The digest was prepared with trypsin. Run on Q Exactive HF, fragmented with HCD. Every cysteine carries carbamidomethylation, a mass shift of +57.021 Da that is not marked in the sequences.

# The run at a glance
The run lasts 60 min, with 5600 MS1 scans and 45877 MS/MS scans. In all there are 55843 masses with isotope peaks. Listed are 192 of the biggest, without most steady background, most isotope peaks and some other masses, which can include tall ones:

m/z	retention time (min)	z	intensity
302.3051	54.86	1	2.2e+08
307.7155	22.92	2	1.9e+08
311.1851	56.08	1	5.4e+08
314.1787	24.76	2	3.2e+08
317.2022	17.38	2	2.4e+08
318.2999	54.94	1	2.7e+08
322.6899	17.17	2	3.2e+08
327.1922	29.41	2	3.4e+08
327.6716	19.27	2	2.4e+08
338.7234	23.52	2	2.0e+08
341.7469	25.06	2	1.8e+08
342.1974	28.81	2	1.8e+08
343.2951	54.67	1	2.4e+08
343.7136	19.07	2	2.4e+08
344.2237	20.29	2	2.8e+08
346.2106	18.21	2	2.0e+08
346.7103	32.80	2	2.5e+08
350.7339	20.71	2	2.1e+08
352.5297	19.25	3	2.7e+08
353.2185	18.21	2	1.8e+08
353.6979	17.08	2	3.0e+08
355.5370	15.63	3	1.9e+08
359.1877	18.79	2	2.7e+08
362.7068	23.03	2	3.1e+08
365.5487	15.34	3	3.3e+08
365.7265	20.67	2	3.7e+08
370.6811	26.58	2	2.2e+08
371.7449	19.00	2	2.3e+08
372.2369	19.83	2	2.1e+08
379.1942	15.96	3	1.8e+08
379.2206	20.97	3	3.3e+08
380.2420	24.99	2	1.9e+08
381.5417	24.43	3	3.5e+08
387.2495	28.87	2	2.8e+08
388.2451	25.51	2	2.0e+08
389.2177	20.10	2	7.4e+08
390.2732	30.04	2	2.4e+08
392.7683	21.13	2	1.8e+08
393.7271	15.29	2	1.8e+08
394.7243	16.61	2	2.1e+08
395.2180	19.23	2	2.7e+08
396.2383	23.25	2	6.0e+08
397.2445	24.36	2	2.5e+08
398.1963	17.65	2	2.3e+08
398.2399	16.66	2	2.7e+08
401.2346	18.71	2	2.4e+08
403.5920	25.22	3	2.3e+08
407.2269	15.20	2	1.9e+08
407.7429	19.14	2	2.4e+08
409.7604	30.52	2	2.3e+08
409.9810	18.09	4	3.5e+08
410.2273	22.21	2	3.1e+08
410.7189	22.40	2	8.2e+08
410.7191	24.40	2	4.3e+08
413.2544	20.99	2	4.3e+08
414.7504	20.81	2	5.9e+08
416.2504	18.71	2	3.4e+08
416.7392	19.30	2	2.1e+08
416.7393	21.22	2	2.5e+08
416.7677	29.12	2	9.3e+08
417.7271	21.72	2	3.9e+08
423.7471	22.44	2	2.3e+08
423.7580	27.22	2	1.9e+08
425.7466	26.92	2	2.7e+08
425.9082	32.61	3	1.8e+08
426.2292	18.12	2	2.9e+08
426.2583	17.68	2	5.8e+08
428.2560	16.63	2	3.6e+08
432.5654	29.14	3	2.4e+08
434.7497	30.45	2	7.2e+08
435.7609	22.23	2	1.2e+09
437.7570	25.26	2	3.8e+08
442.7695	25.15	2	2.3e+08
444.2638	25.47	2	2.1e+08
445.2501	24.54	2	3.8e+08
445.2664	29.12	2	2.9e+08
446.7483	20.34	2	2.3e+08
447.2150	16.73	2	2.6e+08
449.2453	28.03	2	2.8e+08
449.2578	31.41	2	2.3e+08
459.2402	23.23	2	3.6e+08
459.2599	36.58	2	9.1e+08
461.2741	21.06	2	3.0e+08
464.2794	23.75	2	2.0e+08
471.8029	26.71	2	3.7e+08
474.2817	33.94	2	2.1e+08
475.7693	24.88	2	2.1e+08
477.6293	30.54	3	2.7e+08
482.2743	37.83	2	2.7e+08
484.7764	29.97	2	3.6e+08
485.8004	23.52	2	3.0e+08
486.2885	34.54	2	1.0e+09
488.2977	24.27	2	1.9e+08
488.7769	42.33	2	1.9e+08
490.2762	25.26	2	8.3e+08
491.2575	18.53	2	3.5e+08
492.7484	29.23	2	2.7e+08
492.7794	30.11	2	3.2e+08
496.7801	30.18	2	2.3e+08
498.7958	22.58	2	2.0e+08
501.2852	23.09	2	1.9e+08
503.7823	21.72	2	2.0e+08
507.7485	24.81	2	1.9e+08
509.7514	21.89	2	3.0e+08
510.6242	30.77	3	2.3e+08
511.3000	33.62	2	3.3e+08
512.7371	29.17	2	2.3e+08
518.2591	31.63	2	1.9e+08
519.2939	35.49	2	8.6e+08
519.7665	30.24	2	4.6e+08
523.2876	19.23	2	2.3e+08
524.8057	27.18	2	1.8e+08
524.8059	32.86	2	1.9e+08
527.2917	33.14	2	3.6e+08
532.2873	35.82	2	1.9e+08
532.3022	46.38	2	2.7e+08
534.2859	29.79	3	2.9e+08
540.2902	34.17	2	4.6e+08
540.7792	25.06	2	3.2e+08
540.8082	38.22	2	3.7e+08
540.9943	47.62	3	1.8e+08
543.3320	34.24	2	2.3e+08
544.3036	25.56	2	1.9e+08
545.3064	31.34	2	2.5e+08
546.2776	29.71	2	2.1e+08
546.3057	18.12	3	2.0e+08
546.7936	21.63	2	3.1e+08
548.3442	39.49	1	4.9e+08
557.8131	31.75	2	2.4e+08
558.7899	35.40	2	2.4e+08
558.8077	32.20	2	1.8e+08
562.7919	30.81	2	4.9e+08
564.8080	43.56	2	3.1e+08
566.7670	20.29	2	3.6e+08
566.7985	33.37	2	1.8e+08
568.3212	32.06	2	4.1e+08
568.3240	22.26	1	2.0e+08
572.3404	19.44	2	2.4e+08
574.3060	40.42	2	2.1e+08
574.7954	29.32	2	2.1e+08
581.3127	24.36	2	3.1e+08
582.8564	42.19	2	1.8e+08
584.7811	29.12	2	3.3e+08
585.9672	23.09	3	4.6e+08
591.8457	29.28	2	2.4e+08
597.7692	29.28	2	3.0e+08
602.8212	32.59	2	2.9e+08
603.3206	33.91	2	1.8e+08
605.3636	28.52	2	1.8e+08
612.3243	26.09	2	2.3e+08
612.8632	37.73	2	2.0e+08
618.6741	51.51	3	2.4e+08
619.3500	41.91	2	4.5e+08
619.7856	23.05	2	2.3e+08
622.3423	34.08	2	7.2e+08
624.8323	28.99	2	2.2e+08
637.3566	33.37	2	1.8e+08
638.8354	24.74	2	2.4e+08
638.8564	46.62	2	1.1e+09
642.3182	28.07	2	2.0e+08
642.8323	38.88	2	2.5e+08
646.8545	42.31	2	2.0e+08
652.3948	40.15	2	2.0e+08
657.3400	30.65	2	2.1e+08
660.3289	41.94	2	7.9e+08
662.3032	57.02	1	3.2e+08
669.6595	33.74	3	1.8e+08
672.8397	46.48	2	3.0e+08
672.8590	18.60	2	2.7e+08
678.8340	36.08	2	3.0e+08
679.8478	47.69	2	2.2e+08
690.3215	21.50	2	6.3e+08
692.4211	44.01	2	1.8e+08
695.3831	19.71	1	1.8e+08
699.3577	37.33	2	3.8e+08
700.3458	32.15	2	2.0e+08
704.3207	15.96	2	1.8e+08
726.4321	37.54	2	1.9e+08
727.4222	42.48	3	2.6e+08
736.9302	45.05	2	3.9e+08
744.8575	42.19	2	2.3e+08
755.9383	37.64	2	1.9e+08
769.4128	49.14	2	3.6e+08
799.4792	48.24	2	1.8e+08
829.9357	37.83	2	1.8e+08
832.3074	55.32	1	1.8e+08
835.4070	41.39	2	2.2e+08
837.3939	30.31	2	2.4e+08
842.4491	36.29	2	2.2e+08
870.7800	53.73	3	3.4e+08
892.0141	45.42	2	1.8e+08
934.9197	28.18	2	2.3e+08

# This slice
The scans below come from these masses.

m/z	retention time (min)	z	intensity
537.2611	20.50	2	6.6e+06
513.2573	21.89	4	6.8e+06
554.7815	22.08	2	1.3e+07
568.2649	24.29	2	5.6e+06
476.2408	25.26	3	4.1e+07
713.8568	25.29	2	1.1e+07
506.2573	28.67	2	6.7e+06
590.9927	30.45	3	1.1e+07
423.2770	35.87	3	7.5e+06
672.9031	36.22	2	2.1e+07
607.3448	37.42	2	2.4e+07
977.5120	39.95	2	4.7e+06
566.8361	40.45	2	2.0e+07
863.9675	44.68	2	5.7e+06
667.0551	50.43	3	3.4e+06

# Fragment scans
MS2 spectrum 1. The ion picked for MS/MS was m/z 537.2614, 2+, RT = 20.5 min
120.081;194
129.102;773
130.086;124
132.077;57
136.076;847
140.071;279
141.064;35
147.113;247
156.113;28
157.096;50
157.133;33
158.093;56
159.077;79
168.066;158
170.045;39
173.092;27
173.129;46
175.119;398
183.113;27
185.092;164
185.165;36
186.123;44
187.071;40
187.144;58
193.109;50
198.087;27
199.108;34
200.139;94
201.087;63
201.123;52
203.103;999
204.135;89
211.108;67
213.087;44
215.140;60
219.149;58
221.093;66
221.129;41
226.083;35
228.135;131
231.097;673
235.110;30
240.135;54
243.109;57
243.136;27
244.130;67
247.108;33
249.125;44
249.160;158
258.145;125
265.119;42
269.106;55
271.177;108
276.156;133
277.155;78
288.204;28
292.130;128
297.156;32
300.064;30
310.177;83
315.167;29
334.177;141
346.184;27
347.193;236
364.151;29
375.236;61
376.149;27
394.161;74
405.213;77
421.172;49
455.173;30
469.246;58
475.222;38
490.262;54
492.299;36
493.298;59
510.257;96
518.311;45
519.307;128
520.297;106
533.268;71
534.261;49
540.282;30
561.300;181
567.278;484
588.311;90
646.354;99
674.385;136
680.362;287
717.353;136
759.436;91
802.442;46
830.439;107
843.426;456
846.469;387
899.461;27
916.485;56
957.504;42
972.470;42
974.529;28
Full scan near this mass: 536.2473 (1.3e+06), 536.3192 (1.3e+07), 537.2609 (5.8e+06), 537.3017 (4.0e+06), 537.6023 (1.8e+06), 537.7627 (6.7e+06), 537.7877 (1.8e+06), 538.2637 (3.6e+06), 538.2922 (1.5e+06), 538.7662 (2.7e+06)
Top hit: TEYLGYAEK (confident, 99%)
Identified fragments: y(1) 147.11, y(2) 276.16, y(3) 347.19, y(4) 510.26, y(5) 567.28, y(6) 680.36, y(7) 843.43, y(8) 972.47, b(2) 231.10, b(3) 394.16, y(1)-H2O 129.10, y(1)-NH3 130.09, y(2)-H2O 258.15, b(2)-H2O 213.09, b(3)-H2O 376.15, a(2) 203.10, internal-AE-CO 173.09, internal-AE 201.09, internal-GY 221.09, internal-YA 235.11, internal-YL-CO 249.16, internal-YL 277.16, internal-GYA 292.13, internal-YLG 334.18, internal-YAE 364.15, internal-GYAE 421.17, immonium Y 136.08
Probably co-isolated: VQSLLQTER (2+), giving y(1) 175.12, b(2) 228.14, b(3) 315.17, y(3) 405.21, y(4) 533.27, y(5) 646.35, y(6) 759.44, y(7) 846.47, y(8) 974.53

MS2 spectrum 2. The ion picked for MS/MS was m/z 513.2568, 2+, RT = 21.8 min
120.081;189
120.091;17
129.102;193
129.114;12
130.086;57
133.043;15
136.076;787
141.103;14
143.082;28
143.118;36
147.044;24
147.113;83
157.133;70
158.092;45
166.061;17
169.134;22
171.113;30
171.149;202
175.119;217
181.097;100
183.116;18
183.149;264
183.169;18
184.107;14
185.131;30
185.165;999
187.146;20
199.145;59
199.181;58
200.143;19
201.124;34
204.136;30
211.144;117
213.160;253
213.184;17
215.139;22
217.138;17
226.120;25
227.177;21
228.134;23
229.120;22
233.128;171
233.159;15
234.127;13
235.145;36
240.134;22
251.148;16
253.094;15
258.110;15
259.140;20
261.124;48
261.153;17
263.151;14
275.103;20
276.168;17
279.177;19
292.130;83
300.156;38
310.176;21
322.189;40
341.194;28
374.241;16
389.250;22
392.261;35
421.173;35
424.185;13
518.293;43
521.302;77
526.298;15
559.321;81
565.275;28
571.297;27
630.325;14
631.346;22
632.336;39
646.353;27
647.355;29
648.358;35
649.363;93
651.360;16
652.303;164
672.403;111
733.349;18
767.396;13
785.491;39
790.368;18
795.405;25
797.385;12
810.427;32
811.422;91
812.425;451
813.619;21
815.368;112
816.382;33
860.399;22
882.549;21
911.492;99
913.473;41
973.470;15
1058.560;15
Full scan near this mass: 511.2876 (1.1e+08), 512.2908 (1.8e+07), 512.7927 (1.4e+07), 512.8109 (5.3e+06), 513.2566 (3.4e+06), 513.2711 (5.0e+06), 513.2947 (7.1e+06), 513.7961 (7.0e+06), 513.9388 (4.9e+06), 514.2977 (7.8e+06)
Top hit: IPYSGGEFR (leaning, 70%)
Identified fragments: y(1) 175.12, y(2) 322.19, y(5) 565.28, y(6) 652.30, y(7) 815.37, b(2) 211.14, y(1)-NH3 158.09, a(2) 183.15, immonium F 120.08, immonium R 129.11, immonium Y 136.08

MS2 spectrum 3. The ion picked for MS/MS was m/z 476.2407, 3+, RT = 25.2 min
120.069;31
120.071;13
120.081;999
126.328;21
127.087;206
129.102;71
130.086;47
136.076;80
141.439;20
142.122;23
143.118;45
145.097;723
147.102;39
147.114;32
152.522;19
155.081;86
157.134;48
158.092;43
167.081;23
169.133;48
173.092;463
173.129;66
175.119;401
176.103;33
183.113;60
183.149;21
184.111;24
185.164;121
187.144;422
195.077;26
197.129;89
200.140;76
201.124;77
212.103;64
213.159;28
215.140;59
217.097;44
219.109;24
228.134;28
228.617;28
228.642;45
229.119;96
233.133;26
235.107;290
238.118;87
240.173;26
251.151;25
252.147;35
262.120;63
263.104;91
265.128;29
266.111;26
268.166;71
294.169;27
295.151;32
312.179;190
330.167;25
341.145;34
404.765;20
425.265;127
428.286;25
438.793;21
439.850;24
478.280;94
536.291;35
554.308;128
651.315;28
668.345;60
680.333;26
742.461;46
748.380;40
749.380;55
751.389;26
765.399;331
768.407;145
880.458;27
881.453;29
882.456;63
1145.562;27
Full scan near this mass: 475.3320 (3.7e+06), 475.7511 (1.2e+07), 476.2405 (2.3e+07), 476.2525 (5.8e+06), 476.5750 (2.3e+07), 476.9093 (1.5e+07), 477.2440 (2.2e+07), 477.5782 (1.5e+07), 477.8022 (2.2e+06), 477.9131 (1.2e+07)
Top hit: ATIDFNPNEIHR (confident, 99%)
Identified fragments: y(1) 175.12, y(2) 312.18, y(3) 425.27, y(4) 554.31, y(5) 668.35, y(6) 765.40, b(2) 173.09, y(1)-NH3 158.09, y(2)-H2O 294.17, y(2)-NH3 295.15, y(4)-H2O 536.29, y(5)-NH3 651.32, y(6)-NH3 748.38, b(2)-H2O 155.08, b(3)-H2O 268.17, a(2) 145.10, internal-TI-CO 187.14, internal-TI-H2O 197.13, internal-ID-CO 201.12, internal-NP 212.10, internal-TI 215.14, internal-ID 229.12, internal-DF-CO 235.11, internal-IH 251.15, internal-FN 262.12, internal-DF 263.10, internal-TID 330.17, internal-PNE 341.15, immonium F 120.08

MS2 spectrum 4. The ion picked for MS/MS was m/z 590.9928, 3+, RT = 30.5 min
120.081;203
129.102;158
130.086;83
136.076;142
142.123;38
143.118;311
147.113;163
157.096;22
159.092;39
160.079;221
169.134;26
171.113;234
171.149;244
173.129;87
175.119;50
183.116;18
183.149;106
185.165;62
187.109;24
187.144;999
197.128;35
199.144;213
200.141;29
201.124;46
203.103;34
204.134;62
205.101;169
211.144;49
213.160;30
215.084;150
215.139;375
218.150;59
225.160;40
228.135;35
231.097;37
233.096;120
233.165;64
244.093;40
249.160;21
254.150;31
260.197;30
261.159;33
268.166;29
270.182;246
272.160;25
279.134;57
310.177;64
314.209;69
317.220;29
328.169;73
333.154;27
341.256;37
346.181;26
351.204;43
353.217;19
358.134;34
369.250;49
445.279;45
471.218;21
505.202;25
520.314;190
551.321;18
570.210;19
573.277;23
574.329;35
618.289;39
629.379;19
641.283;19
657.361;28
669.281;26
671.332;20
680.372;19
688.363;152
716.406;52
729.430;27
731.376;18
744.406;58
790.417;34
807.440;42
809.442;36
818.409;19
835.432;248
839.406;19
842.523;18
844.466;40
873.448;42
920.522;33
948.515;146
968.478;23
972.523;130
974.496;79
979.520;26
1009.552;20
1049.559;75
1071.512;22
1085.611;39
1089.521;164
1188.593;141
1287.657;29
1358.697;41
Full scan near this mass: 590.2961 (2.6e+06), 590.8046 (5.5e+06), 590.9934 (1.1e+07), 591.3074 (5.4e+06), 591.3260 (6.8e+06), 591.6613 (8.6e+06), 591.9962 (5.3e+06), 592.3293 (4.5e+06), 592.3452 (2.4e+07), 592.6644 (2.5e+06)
Top hit: TIVVAVVDTESHPLYK (confident, 99%)
Identified fragments: y(1) 147.11, y(2) 310.18, y(4) 520.31, y(6) 744.41, y(7) 873.45, y(8) 974.50, y(9) 1089.52, y(10) 1188.59, y(11) 1287.66, y(12) 1358.70, b(2) 215.14, b(3) 314.21, y(1)-H2O 129.10, y(1)-NH3 130.09, y(9)-H2O 1071.51, y(12)-NH3^2+ 671.33, b(2)-H2O 197.13, b(10)-H2O 1009.55, a(2) 187.14, internal-VVA 270.18, internal-VVAV 369.25, immonium Y 136.08

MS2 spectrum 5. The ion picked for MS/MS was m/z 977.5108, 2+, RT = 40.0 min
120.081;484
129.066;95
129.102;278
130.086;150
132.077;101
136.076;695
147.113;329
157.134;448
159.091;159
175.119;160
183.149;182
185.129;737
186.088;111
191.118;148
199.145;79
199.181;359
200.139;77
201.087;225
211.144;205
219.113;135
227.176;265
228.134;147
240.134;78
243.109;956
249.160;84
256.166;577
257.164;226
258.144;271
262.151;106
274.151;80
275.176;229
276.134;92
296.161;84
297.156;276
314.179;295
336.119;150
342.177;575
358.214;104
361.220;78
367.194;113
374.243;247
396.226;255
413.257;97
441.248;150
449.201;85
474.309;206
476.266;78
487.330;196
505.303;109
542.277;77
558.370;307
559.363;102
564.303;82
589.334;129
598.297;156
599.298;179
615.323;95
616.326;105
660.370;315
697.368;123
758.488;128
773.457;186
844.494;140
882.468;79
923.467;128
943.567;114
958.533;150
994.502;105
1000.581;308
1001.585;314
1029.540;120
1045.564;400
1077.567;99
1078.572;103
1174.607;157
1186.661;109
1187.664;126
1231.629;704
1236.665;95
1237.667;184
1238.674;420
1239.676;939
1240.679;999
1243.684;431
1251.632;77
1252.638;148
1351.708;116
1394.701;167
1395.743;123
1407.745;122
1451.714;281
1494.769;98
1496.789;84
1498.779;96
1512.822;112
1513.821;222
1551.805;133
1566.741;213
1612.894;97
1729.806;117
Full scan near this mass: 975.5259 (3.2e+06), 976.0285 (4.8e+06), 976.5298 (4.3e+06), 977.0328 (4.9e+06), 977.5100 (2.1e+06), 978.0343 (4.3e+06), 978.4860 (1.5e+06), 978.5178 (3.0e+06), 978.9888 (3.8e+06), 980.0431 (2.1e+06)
Top hit: unknown

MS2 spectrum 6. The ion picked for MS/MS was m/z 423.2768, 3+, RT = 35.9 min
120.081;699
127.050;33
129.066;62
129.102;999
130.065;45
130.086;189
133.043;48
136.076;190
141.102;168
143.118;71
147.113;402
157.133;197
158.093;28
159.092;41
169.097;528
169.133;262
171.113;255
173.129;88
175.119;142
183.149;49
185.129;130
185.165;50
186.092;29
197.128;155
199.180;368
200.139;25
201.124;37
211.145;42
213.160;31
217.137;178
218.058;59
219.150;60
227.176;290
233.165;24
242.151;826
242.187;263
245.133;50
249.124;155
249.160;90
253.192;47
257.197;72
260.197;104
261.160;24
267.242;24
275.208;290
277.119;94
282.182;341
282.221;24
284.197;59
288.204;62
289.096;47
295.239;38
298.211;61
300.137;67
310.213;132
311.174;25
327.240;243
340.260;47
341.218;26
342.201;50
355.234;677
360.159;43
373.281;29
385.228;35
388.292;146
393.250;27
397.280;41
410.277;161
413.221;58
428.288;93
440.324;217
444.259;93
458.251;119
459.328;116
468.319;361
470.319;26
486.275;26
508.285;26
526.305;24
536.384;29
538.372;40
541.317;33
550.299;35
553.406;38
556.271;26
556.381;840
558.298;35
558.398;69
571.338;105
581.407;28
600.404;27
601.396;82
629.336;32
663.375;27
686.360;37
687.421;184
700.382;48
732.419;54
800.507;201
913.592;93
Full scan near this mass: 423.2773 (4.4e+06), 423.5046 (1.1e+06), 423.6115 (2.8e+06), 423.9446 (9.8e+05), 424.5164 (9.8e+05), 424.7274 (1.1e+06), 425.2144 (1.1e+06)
Top hit: IGALLLMPALKK (confident, 99%)
Identified fragments: y(1) 147.11, y(2) 275.21, y(3) 388.29, y(4) 459.33, y(5) 556.38, y(6) 687.42, y(7) 800.51, y(8) 913.59, b(2) 171.11, b(3) 242.15, b(4) 355.23, b(5) 468.32, b(6) 581.41, y(1)-H2O 129.10, y(1)-NH3 130.09, y(2)-H2O 257.20, a(2) 143.12, a(4) 327.24, a(5) 440.32, a(6) 553.41, internal-PAL 282.18, internal-ALL 298.21, internal-MPA 300.14, internal-LLL 340.26, internal-PALK 410.28, internal-LMPA 413.22

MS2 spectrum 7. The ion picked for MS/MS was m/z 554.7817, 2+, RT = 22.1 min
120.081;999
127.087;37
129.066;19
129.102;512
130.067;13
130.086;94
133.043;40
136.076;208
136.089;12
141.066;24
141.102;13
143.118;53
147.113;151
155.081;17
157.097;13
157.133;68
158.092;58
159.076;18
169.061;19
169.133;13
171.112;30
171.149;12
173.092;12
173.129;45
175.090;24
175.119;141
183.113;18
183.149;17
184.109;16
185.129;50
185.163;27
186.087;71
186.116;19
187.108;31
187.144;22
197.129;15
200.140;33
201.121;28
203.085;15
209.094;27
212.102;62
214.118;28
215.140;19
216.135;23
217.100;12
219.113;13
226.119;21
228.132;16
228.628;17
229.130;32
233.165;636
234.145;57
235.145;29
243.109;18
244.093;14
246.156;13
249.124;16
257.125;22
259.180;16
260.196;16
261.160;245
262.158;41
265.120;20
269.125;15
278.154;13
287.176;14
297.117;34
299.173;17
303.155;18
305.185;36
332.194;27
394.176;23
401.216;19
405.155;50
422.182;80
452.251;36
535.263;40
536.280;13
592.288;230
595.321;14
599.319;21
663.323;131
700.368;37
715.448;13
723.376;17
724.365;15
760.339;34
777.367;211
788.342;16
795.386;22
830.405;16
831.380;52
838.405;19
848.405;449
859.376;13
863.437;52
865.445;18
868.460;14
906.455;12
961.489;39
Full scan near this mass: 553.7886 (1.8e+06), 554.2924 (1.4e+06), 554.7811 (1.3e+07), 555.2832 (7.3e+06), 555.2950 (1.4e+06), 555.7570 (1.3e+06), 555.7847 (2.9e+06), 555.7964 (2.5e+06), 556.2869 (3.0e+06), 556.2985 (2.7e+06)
Top hit: FLANAGICSR (confident, 99%)
Identified fragments: y(1) 175.12, y(3) 422.18, y(4) 535.26, y(5) 592.29, y(6) 663.32, y(7) 777.37, y(8) 848.41, y(9) 961.49, b(2) 261.16, b(3) 332.19, y(1)-NH3 158.09, y(3)-NH3 405.16, y(7)-NH3 760.34, y(8)-NH3 831.38, a(2) 233.17, internal-AG 129.07, internal-GI-CO 143.12, internal-LA-CO 157.13, internal-GI 171.11, internal-LA 185.13, internal-AN 186.09, internal-NAG 243.11, internal-ANA 257.13, internal-LAN 299.17, immonium F 120.08, immonium C(cam) 133.04

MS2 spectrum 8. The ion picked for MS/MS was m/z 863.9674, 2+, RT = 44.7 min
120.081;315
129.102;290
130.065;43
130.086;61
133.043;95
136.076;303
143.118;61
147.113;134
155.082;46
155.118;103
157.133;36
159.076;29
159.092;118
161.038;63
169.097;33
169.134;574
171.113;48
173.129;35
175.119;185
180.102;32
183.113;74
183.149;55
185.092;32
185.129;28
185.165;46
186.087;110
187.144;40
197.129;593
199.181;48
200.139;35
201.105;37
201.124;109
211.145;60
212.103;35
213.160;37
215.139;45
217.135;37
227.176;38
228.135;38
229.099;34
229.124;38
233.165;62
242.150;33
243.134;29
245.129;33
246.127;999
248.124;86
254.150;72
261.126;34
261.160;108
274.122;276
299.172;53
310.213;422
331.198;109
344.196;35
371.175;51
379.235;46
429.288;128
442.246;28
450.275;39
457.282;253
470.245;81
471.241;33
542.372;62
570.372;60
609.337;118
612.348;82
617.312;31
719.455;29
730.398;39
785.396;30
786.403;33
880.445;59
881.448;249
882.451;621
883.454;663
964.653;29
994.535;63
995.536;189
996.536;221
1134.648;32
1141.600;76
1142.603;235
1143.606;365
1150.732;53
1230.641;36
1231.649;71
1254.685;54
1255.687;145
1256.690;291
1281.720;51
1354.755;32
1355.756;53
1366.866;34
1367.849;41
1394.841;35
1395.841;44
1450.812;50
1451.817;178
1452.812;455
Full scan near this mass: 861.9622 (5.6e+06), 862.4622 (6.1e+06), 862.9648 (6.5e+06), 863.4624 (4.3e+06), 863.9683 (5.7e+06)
Top hit: unidentified

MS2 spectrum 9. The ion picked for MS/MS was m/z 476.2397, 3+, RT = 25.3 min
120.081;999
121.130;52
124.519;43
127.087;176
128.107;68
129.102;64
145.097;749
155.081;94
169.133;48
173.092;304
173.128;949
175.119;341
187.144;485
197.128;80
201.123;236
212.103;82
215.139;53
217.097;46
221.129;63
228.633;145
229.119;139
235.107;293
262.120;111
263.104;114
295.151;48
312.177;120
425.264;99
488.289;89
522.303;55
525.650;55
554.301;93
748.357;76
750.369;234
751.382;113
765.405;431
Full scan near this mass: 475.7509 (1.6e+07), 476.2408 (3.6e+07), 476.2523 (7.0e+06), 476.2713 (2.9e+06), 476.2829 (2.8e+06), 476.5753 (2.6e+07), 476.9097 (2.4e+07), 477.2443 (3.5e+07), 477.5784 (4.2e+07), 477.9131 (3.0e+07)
The same precursor as scan 3 and at about the same time. The peaks in common include that scan's b(2), y(1), y(2), y(3), y(4) and y(6).
Top hit: ATIDFNPNEIHR (confident, 99%)
Identified fragments: y(1) 175.12, y(2) 312.18, y(3) 425.26, y(4) 554.30, y(6) 765.41, b(2) 173.09, y(2)-NH3 295.15, b(2)-H2O 155.08, a(2) 145.10, internal-TI-CO 187.14, internal-TI-H2O 197.13, internal-ID-CO 201.12, internal-NP 212.10, internal-TI 215.14, internal-ID 229.12, internal-DF-CO 235.11, internal-FN 262.12, internal-DF 263.10, immonium F 120.08

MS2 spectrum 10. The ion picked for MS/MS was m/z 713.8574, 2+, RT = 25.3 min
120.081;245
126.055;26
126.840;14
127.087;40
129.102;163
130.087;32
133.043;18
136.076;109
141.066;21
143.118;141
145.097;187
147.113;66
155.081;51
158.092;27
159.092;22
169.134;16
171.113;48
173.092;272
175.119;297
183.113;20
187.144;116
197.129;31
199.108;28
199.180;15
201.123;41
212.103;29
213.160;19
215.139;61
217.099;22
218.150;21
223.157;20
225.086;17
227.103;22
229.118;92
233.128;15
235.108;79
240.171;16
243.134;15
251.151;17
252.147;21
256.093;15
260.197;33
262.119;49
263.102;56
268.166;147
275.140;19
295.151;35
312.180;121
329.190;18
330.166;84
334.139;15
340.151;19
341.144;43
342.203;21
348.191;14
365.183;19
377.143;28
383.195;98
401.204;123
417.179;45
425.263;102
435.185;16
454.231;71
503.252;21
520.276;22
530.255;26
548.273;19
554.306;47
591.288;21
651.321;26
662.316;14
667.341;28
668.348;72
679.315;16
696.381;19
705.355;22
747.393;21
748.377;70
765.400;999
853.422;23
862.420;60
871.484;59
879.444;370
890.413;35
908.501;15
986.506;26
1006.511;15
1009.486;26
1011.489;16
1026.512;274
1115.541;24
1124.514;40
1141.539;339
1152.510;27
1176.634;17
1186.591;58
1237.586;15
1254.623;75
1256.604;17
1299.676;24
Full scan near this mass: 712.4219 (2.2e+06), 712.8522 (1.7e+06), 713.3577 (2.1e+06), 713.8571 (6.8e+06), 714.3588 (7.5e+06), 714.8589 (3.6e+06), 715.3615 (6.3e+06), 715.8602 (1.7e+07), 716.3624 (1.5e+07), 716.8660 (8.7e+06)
The same neutral mass as scan 3, at another charge and at about the same time. The peaks in common include that scan's b(2), y(1), y(2), y(3), y(4), y(5) and y(6).
Top hit: ATIDFNPNEIHR (confident, 99%)
Identified fragments: y(1) 175.12, y(2) 312.18, y(3) 425.26, y(4) 554.31, y(5) 668.35, y(6) 765.40, y(7) 879.44, y(8) 1026.51, y(9) 1141.54, y(10) 1254.62, b(2) 173.09, b(4) 401.20, b(5) 548.27, b(6) 662.32, b(10) 1115.54, y(1)-NH3 158.09, y(2)-NH3 295.15, y(5)-NH3 651.32, y(6)-H2O 747.39, y(6)-NH3 748.38, y(7)-NH3 862.42, y(8)-NH3 1009.49, y(9)-NH3 1124.51, b(2)-H2O 155.08, b(3)-H2O 268.17, b(4)-H2O 383.20, a(2) 145.10, a(5) 520.28, internal-TI-CO 187.14, internal-TI-H2O 197.13, internal-ID-CO 201.12, internal-NP 212.10, internal-TI 215.14, internal-IH-CO 223.16, internal-ID 229.12, internal-DF-CO 235.11, internal-EI 243.13, internal-IH 251.15, internal-FN 262.12, internal-DF 263.10, internal-TID 330.17, internal-PNE 341.14, internal-DFN 377.14, internal-PNEI 454.23, internal-PNEIH 591.29, immonium F 120.08

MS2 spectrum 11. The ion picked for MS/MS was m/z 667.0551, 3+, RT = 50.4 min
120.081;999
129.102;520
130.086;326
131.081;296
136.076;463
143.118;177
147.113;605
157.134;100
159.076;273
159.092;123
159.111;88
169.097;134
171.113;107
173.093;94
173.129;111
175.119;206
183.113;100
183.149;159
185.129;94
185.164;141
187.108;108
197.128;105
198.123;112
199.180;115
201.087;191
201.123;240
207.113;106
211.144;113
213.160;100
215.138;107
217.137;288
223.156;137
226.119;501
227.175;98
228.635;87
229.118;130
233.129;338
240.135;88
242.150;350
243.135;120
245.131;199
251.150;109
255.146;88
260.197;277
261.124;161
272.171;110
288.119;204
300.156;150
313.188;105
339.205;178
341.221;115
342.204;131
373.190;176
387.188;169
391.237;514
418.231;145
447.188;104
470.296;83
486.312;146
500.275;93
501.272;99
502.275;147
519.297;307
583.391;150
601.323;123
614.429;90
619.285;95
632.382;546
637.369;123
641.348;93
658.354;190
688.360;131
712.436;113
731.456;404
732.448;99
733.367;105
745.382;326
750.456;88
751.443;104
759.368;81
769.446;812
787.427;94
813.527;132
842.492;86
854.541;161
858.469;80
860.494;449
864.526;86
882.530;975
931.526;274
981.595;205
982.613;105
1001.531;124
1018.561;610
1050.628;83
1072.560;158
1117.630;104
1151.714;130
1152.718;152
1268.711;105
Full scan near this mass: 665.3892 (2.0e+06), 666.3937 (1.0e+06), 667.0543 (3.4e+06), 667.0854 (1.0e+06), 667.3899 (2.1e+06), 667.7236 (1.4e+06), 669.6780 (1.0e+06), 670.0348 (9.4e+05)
Top hit: KLDLLEGLVSAEVLQMLK (confident, 99%)
Identified fragments: y(1) 147.11, y(2) 260.20, y(3) 391.24, y(4) 519.30, y(5) 632.38, y(6) 731.46, y(7) 860.49, y(8) 931.53, y(9) 1018.56, y(10) 1117.63, b(4) 470.30, b(7) 769.45, b(8) 882.53, b(9) 981.60, b(12) 1268.71, y(1)-H2O 129.10, y(1)-NH3 130.09, y(4)-NH3 502.28, y(9)-NH3 1001.53, y(9)-NH3^2+ 501.27, b(3)-H2O 339.21, b(8)-H2O 864.53, b(10)-H2O 1050.63, a(8) 854.54, internal-SAE 288.12, internal-LEG 300.16, internal-VLQ 341.22, internal-LDL 342.20, internal-LQM 373.19, internal-VSAE 387.19

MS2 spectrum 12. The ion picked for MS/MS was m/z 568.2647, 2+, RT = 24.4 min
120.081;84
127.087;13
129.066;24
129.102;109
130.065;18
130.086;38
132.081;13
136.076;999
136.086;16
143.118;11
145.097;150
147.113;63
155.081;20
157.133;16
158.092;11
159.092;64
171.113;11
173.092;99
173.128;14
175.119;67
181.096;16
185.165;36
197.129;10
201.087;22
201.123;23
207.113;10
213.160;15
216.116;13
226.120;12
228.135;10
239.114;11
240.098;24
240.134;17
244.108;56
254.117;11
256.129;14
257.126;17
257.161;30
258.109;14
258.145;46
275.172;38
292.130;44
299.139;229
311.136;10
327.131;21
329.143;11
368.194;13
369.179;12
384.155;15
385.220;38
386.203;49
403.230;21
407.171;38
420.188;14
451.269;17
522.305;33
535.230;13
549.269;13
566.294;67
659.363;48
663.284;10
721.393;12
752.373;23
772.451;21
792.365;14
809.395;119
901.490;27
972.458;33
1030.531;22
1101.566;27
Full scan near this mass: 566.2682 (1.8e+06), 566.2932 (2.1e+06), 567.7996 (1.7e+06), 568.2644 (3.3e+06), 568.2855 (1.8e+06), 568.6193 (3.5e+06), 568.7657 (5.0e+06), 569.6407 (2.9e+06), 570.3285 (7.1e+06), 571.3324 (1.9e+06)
Top hit: YYGWYQQK (confident, 99%)
Identified fragments: y(1) 147.11, y(2) 275.17, y(3) 403.23, y(4) 566.29, y(5) 752.37, y(6) 809.40, y(7) 972.46, b(2) 327.13, b(3) 384.16, y(1)-H2O 129.10, y(1)-NH3 130.09, y(2)-H2O 257.16, y(2)-NH3 258.15, y(3)-H2O 385.22, y(3)-NH3 386.20, y(4)-NH3 549.27, y(6)-NH3 792.37, a(2) 299.14, internal-GW 244.11, internal-QQ 257.13, internal-YQ 292.13, internal-YGW 407.17, internal-YQQ 420.19, internal-GWYQ 535.23, immonium Y 136.08, immonium W 159.09

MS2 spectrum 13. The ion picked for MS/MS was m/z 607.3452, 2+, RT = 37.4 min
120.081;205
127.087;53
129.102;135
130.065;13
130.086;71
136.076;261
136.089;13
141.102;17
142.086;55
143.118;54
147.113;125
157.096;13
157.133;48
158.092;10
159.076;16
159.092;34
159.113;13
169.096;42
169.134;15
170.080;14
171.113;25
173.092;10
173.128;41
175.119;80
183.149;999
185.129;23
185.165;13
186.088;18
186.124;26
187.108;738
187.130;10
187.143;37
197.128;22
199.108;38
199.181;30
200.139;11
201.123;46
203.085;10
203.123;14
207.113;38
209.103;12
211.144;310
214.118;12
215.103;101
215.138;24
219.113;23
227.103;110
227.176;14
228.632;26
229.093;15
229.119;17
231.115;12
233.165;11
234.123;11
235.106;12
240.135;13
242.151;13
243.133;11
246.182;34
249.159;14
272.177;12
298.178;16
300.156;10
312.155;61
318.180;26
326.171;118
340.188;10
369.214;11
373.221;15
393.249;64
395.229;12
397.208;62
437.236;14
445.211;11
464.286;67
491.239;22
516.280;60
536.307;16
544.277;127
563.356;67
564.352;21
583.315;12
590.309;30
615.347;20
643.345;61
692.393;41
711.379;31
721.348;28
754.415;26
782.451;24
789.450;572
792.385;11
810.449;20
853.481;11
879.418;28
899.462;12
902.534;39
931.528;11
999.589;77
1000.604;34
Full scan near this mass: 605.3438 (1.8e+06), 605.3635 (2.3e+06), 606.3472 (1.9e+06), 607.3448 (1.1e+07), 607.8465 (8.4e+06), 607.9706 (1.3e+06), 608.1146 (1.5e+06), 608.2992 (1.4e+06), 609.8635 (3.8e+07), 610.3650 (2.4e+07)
Top hit: DVPLPEVAFVK (confident, 99%)
Identified fragments: y(1) 147.11, y(2) 246.18, y(3) 393.25, y(4) 464.29, y(5) 563.36, y(6) 692.39, y(7) 789.45, y(7)^2+ 395.23, y(8) 902.53, y(9) 999.59, b(2) 215.10, b(3) 312.16, y(1)-H2O 129.10, y(1)-NH3 130.09, a(2) 187.11, internal-EVA 300.16, internal-VAF 318.18, internal-PEV 326.17, internal-LPE 340.19, internal-PEVA 397.21, internal-PLPE 437.24, internal-PLPEV 536.31, internal-PEVAF 544.28, internal-PEVAFV 643.35, immonium F 120.08

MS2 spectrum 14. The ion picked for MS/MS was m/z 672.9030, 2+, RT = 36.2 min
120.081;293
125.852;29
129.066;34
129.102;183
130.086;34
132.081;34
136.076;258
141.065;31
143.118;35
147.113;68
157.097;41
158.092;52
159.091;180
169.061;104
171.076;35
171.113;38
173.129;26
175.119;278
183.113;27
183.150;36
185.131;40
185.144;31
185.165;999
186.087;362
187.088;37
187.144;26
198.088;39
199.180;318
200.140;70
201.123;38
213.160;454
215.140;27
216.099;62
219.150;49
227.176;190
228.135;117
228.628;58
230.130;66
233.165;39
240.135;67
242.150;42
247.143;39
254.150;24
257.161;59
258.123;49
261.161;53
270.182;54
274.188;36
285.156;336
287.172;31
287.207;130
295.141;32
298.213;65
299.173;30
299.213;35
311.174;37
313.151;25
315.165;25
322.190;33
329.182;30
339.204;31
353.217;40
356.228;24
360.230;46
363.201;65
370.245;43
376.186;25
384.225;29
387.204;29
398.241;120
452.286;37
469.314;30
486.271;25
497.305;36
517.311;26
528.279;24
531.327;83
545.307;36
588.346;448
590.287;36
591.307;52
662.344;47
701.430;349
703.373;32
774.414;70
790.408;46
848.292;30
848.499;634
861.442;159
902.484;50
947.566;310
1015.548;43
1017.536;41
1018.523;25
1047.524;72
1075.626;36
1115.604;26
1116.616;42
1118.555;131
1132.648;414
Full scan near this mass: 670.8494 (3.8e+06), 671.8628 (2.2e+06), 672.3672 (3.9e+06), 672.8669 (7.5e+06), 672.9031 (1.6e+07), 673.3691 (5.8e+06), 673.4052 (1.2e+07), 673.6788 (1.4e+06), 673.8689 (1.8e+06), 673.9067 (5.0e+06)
Top hit: LVGQVFLGGSIVR (confident, 99%)
Identified fragments: y(1) 175.12, y(2) 274.19, y(5) 531.33, y(6) 588.35, y(7) 701.43, y(8) 848.50, y(9) 947.57, y(10) 1075.63, y(11) 1132.65, b(2) 213.16, b(3) 270.18, b(4) 398.24, b(5) 497.31, y(1)-NH3 158.09, y(2)-NH3 257.16, y(3)-NH3 370.25, a(2) 185.17, a(5) 469.31, internal-VG-CO 129.10, internal-LG-CO 143.12, internal-VG 157.10, internal-LG 171.11, internal-SI-CO 173.13, internal-SI-H2O 183.11, internal-GQ 186.09, internal-QV-CO 200.14, internal-SI 201.12, internal-VF-CO 219.15, internal-QV 228.14, internal-FL-CO 233.17, internal-VF 247.14, internal-FL 261.16, internal-VGQ 285.16, internal-LGGS 315.17, internal-VFL 360.23, internal-VGQV 384.23, immonium F 120.08

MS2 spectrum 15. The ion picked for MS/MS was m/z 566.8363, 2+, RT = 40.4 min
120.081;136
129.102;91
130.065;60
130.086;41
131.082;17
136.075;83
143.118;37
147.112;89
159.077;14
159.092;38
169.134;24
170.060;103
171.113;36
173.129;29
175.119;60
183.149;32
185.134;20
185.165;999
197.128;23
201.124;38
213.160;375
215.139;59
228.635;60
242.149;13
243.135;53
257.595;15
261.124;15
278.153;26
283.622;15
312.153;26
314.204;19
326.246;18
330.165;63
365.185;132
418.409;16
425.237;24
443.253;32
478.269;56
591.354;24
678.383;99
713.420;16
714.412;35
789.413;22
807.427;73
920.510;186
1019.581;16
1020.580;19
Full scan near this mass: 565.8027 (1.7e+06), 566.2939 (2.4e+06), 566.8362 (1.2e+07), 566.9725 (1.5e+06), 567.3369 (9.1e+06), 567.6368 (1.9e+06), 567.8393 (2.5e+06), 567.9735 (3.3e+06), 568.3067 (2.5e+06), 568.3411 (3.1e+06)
Top hit: IVLESLLSMK (confident, 99%)
Identified fragments: y(1) 147.11, y(2) 278.15, y(3) 365.19, y(4) 478.27, y(5) 591.35, y(6) 678.38, y(7) 807.43, y(8) 920.51, y(9) 1019.58, b(2) 213.16, b(3) 326.25, y(1)-H2O 129.10, y(1)-NH3 130.09, y(2)-NH3 261.12, y(7)-H2O 789.41, a(2) 185.17, internal-SL-CO 173.13, internal-SL 201.12, internal-LE-CO 215.14, internal-LE 243.14, internal-LES-H2O 312.15, internal-SLL 314.20, internal-LES 330.17, internal-LESL 443.25, y(9) M+1 1020.58

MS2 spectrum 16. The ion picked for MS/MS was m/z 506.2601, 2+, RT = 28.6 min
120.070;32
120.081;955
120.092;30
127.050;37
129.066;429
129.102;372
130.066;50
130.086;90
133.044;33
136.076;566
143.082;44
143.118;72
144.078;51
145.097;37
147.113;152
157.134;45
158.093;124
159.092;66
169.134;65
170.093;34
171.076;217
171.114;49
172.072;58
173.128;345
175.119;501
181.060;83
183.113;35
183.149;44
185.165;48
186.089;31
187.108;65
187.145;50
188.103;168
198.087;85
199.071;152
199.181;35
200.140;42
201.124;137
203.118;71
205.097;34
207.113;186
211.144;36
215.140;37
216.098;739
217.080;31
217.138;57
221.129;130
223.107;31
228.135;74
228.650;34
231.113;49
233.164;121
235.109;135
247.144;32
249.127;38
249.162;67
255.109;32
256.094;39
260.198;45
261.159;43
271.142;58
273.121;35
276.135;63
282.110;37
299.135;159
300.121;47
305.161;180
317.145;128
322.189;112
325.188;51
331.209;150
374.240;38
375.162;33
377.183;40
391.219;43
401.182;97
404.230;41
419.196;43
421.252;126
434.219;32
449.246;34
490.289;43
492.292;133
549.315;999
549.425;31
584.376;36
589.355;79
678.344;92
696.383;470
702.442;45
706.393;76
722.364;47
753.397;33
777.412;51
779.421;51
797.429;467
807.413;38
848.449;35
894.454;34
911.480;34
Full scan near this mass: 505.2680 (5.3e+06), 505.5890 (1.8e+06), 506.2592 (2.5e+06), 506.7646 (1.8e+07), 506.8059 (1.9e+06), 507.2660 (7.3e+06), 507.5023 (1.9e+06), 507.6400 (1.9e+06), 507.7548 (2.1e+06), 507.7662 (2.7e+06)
Top hit: YAVLMQMR (fairly confident, 90%)
Identified fragments: y(1) 175.12, y(3) 434.22, y(5) 678.34, y(6) 777.41, y(7) 848.45, b(2) 235.11, y(1)-NH3 158.09, a(2) 207.11, immonium Y 136.08

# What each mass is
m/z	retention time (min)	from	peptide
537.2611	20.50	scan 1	TEYLGYAEK
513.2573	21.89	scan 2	IPYSGGEFR (uncertain)
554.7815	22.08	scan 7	FLANAGICSR
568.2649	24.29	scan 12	YYGWYQQK
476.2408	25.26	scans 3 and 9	ATIDFNPNEIHR
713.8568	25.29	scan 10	ATIDFNPNEIHR
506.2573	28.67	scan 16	YAVLMQMR
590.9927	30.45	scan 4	TIVVAVVDTESHPLYK
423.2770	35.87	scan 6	IGALLLMPALKK
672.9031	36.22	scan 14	LVGQVFLGGSIVR
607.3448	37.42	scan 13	DVPLPEVAFVK
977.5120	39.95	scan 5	no label
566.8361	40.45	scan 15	IVLESLLSMK
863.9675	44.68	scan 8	no label
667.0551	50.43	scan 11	KLDLLEGLVSAEVLQMLK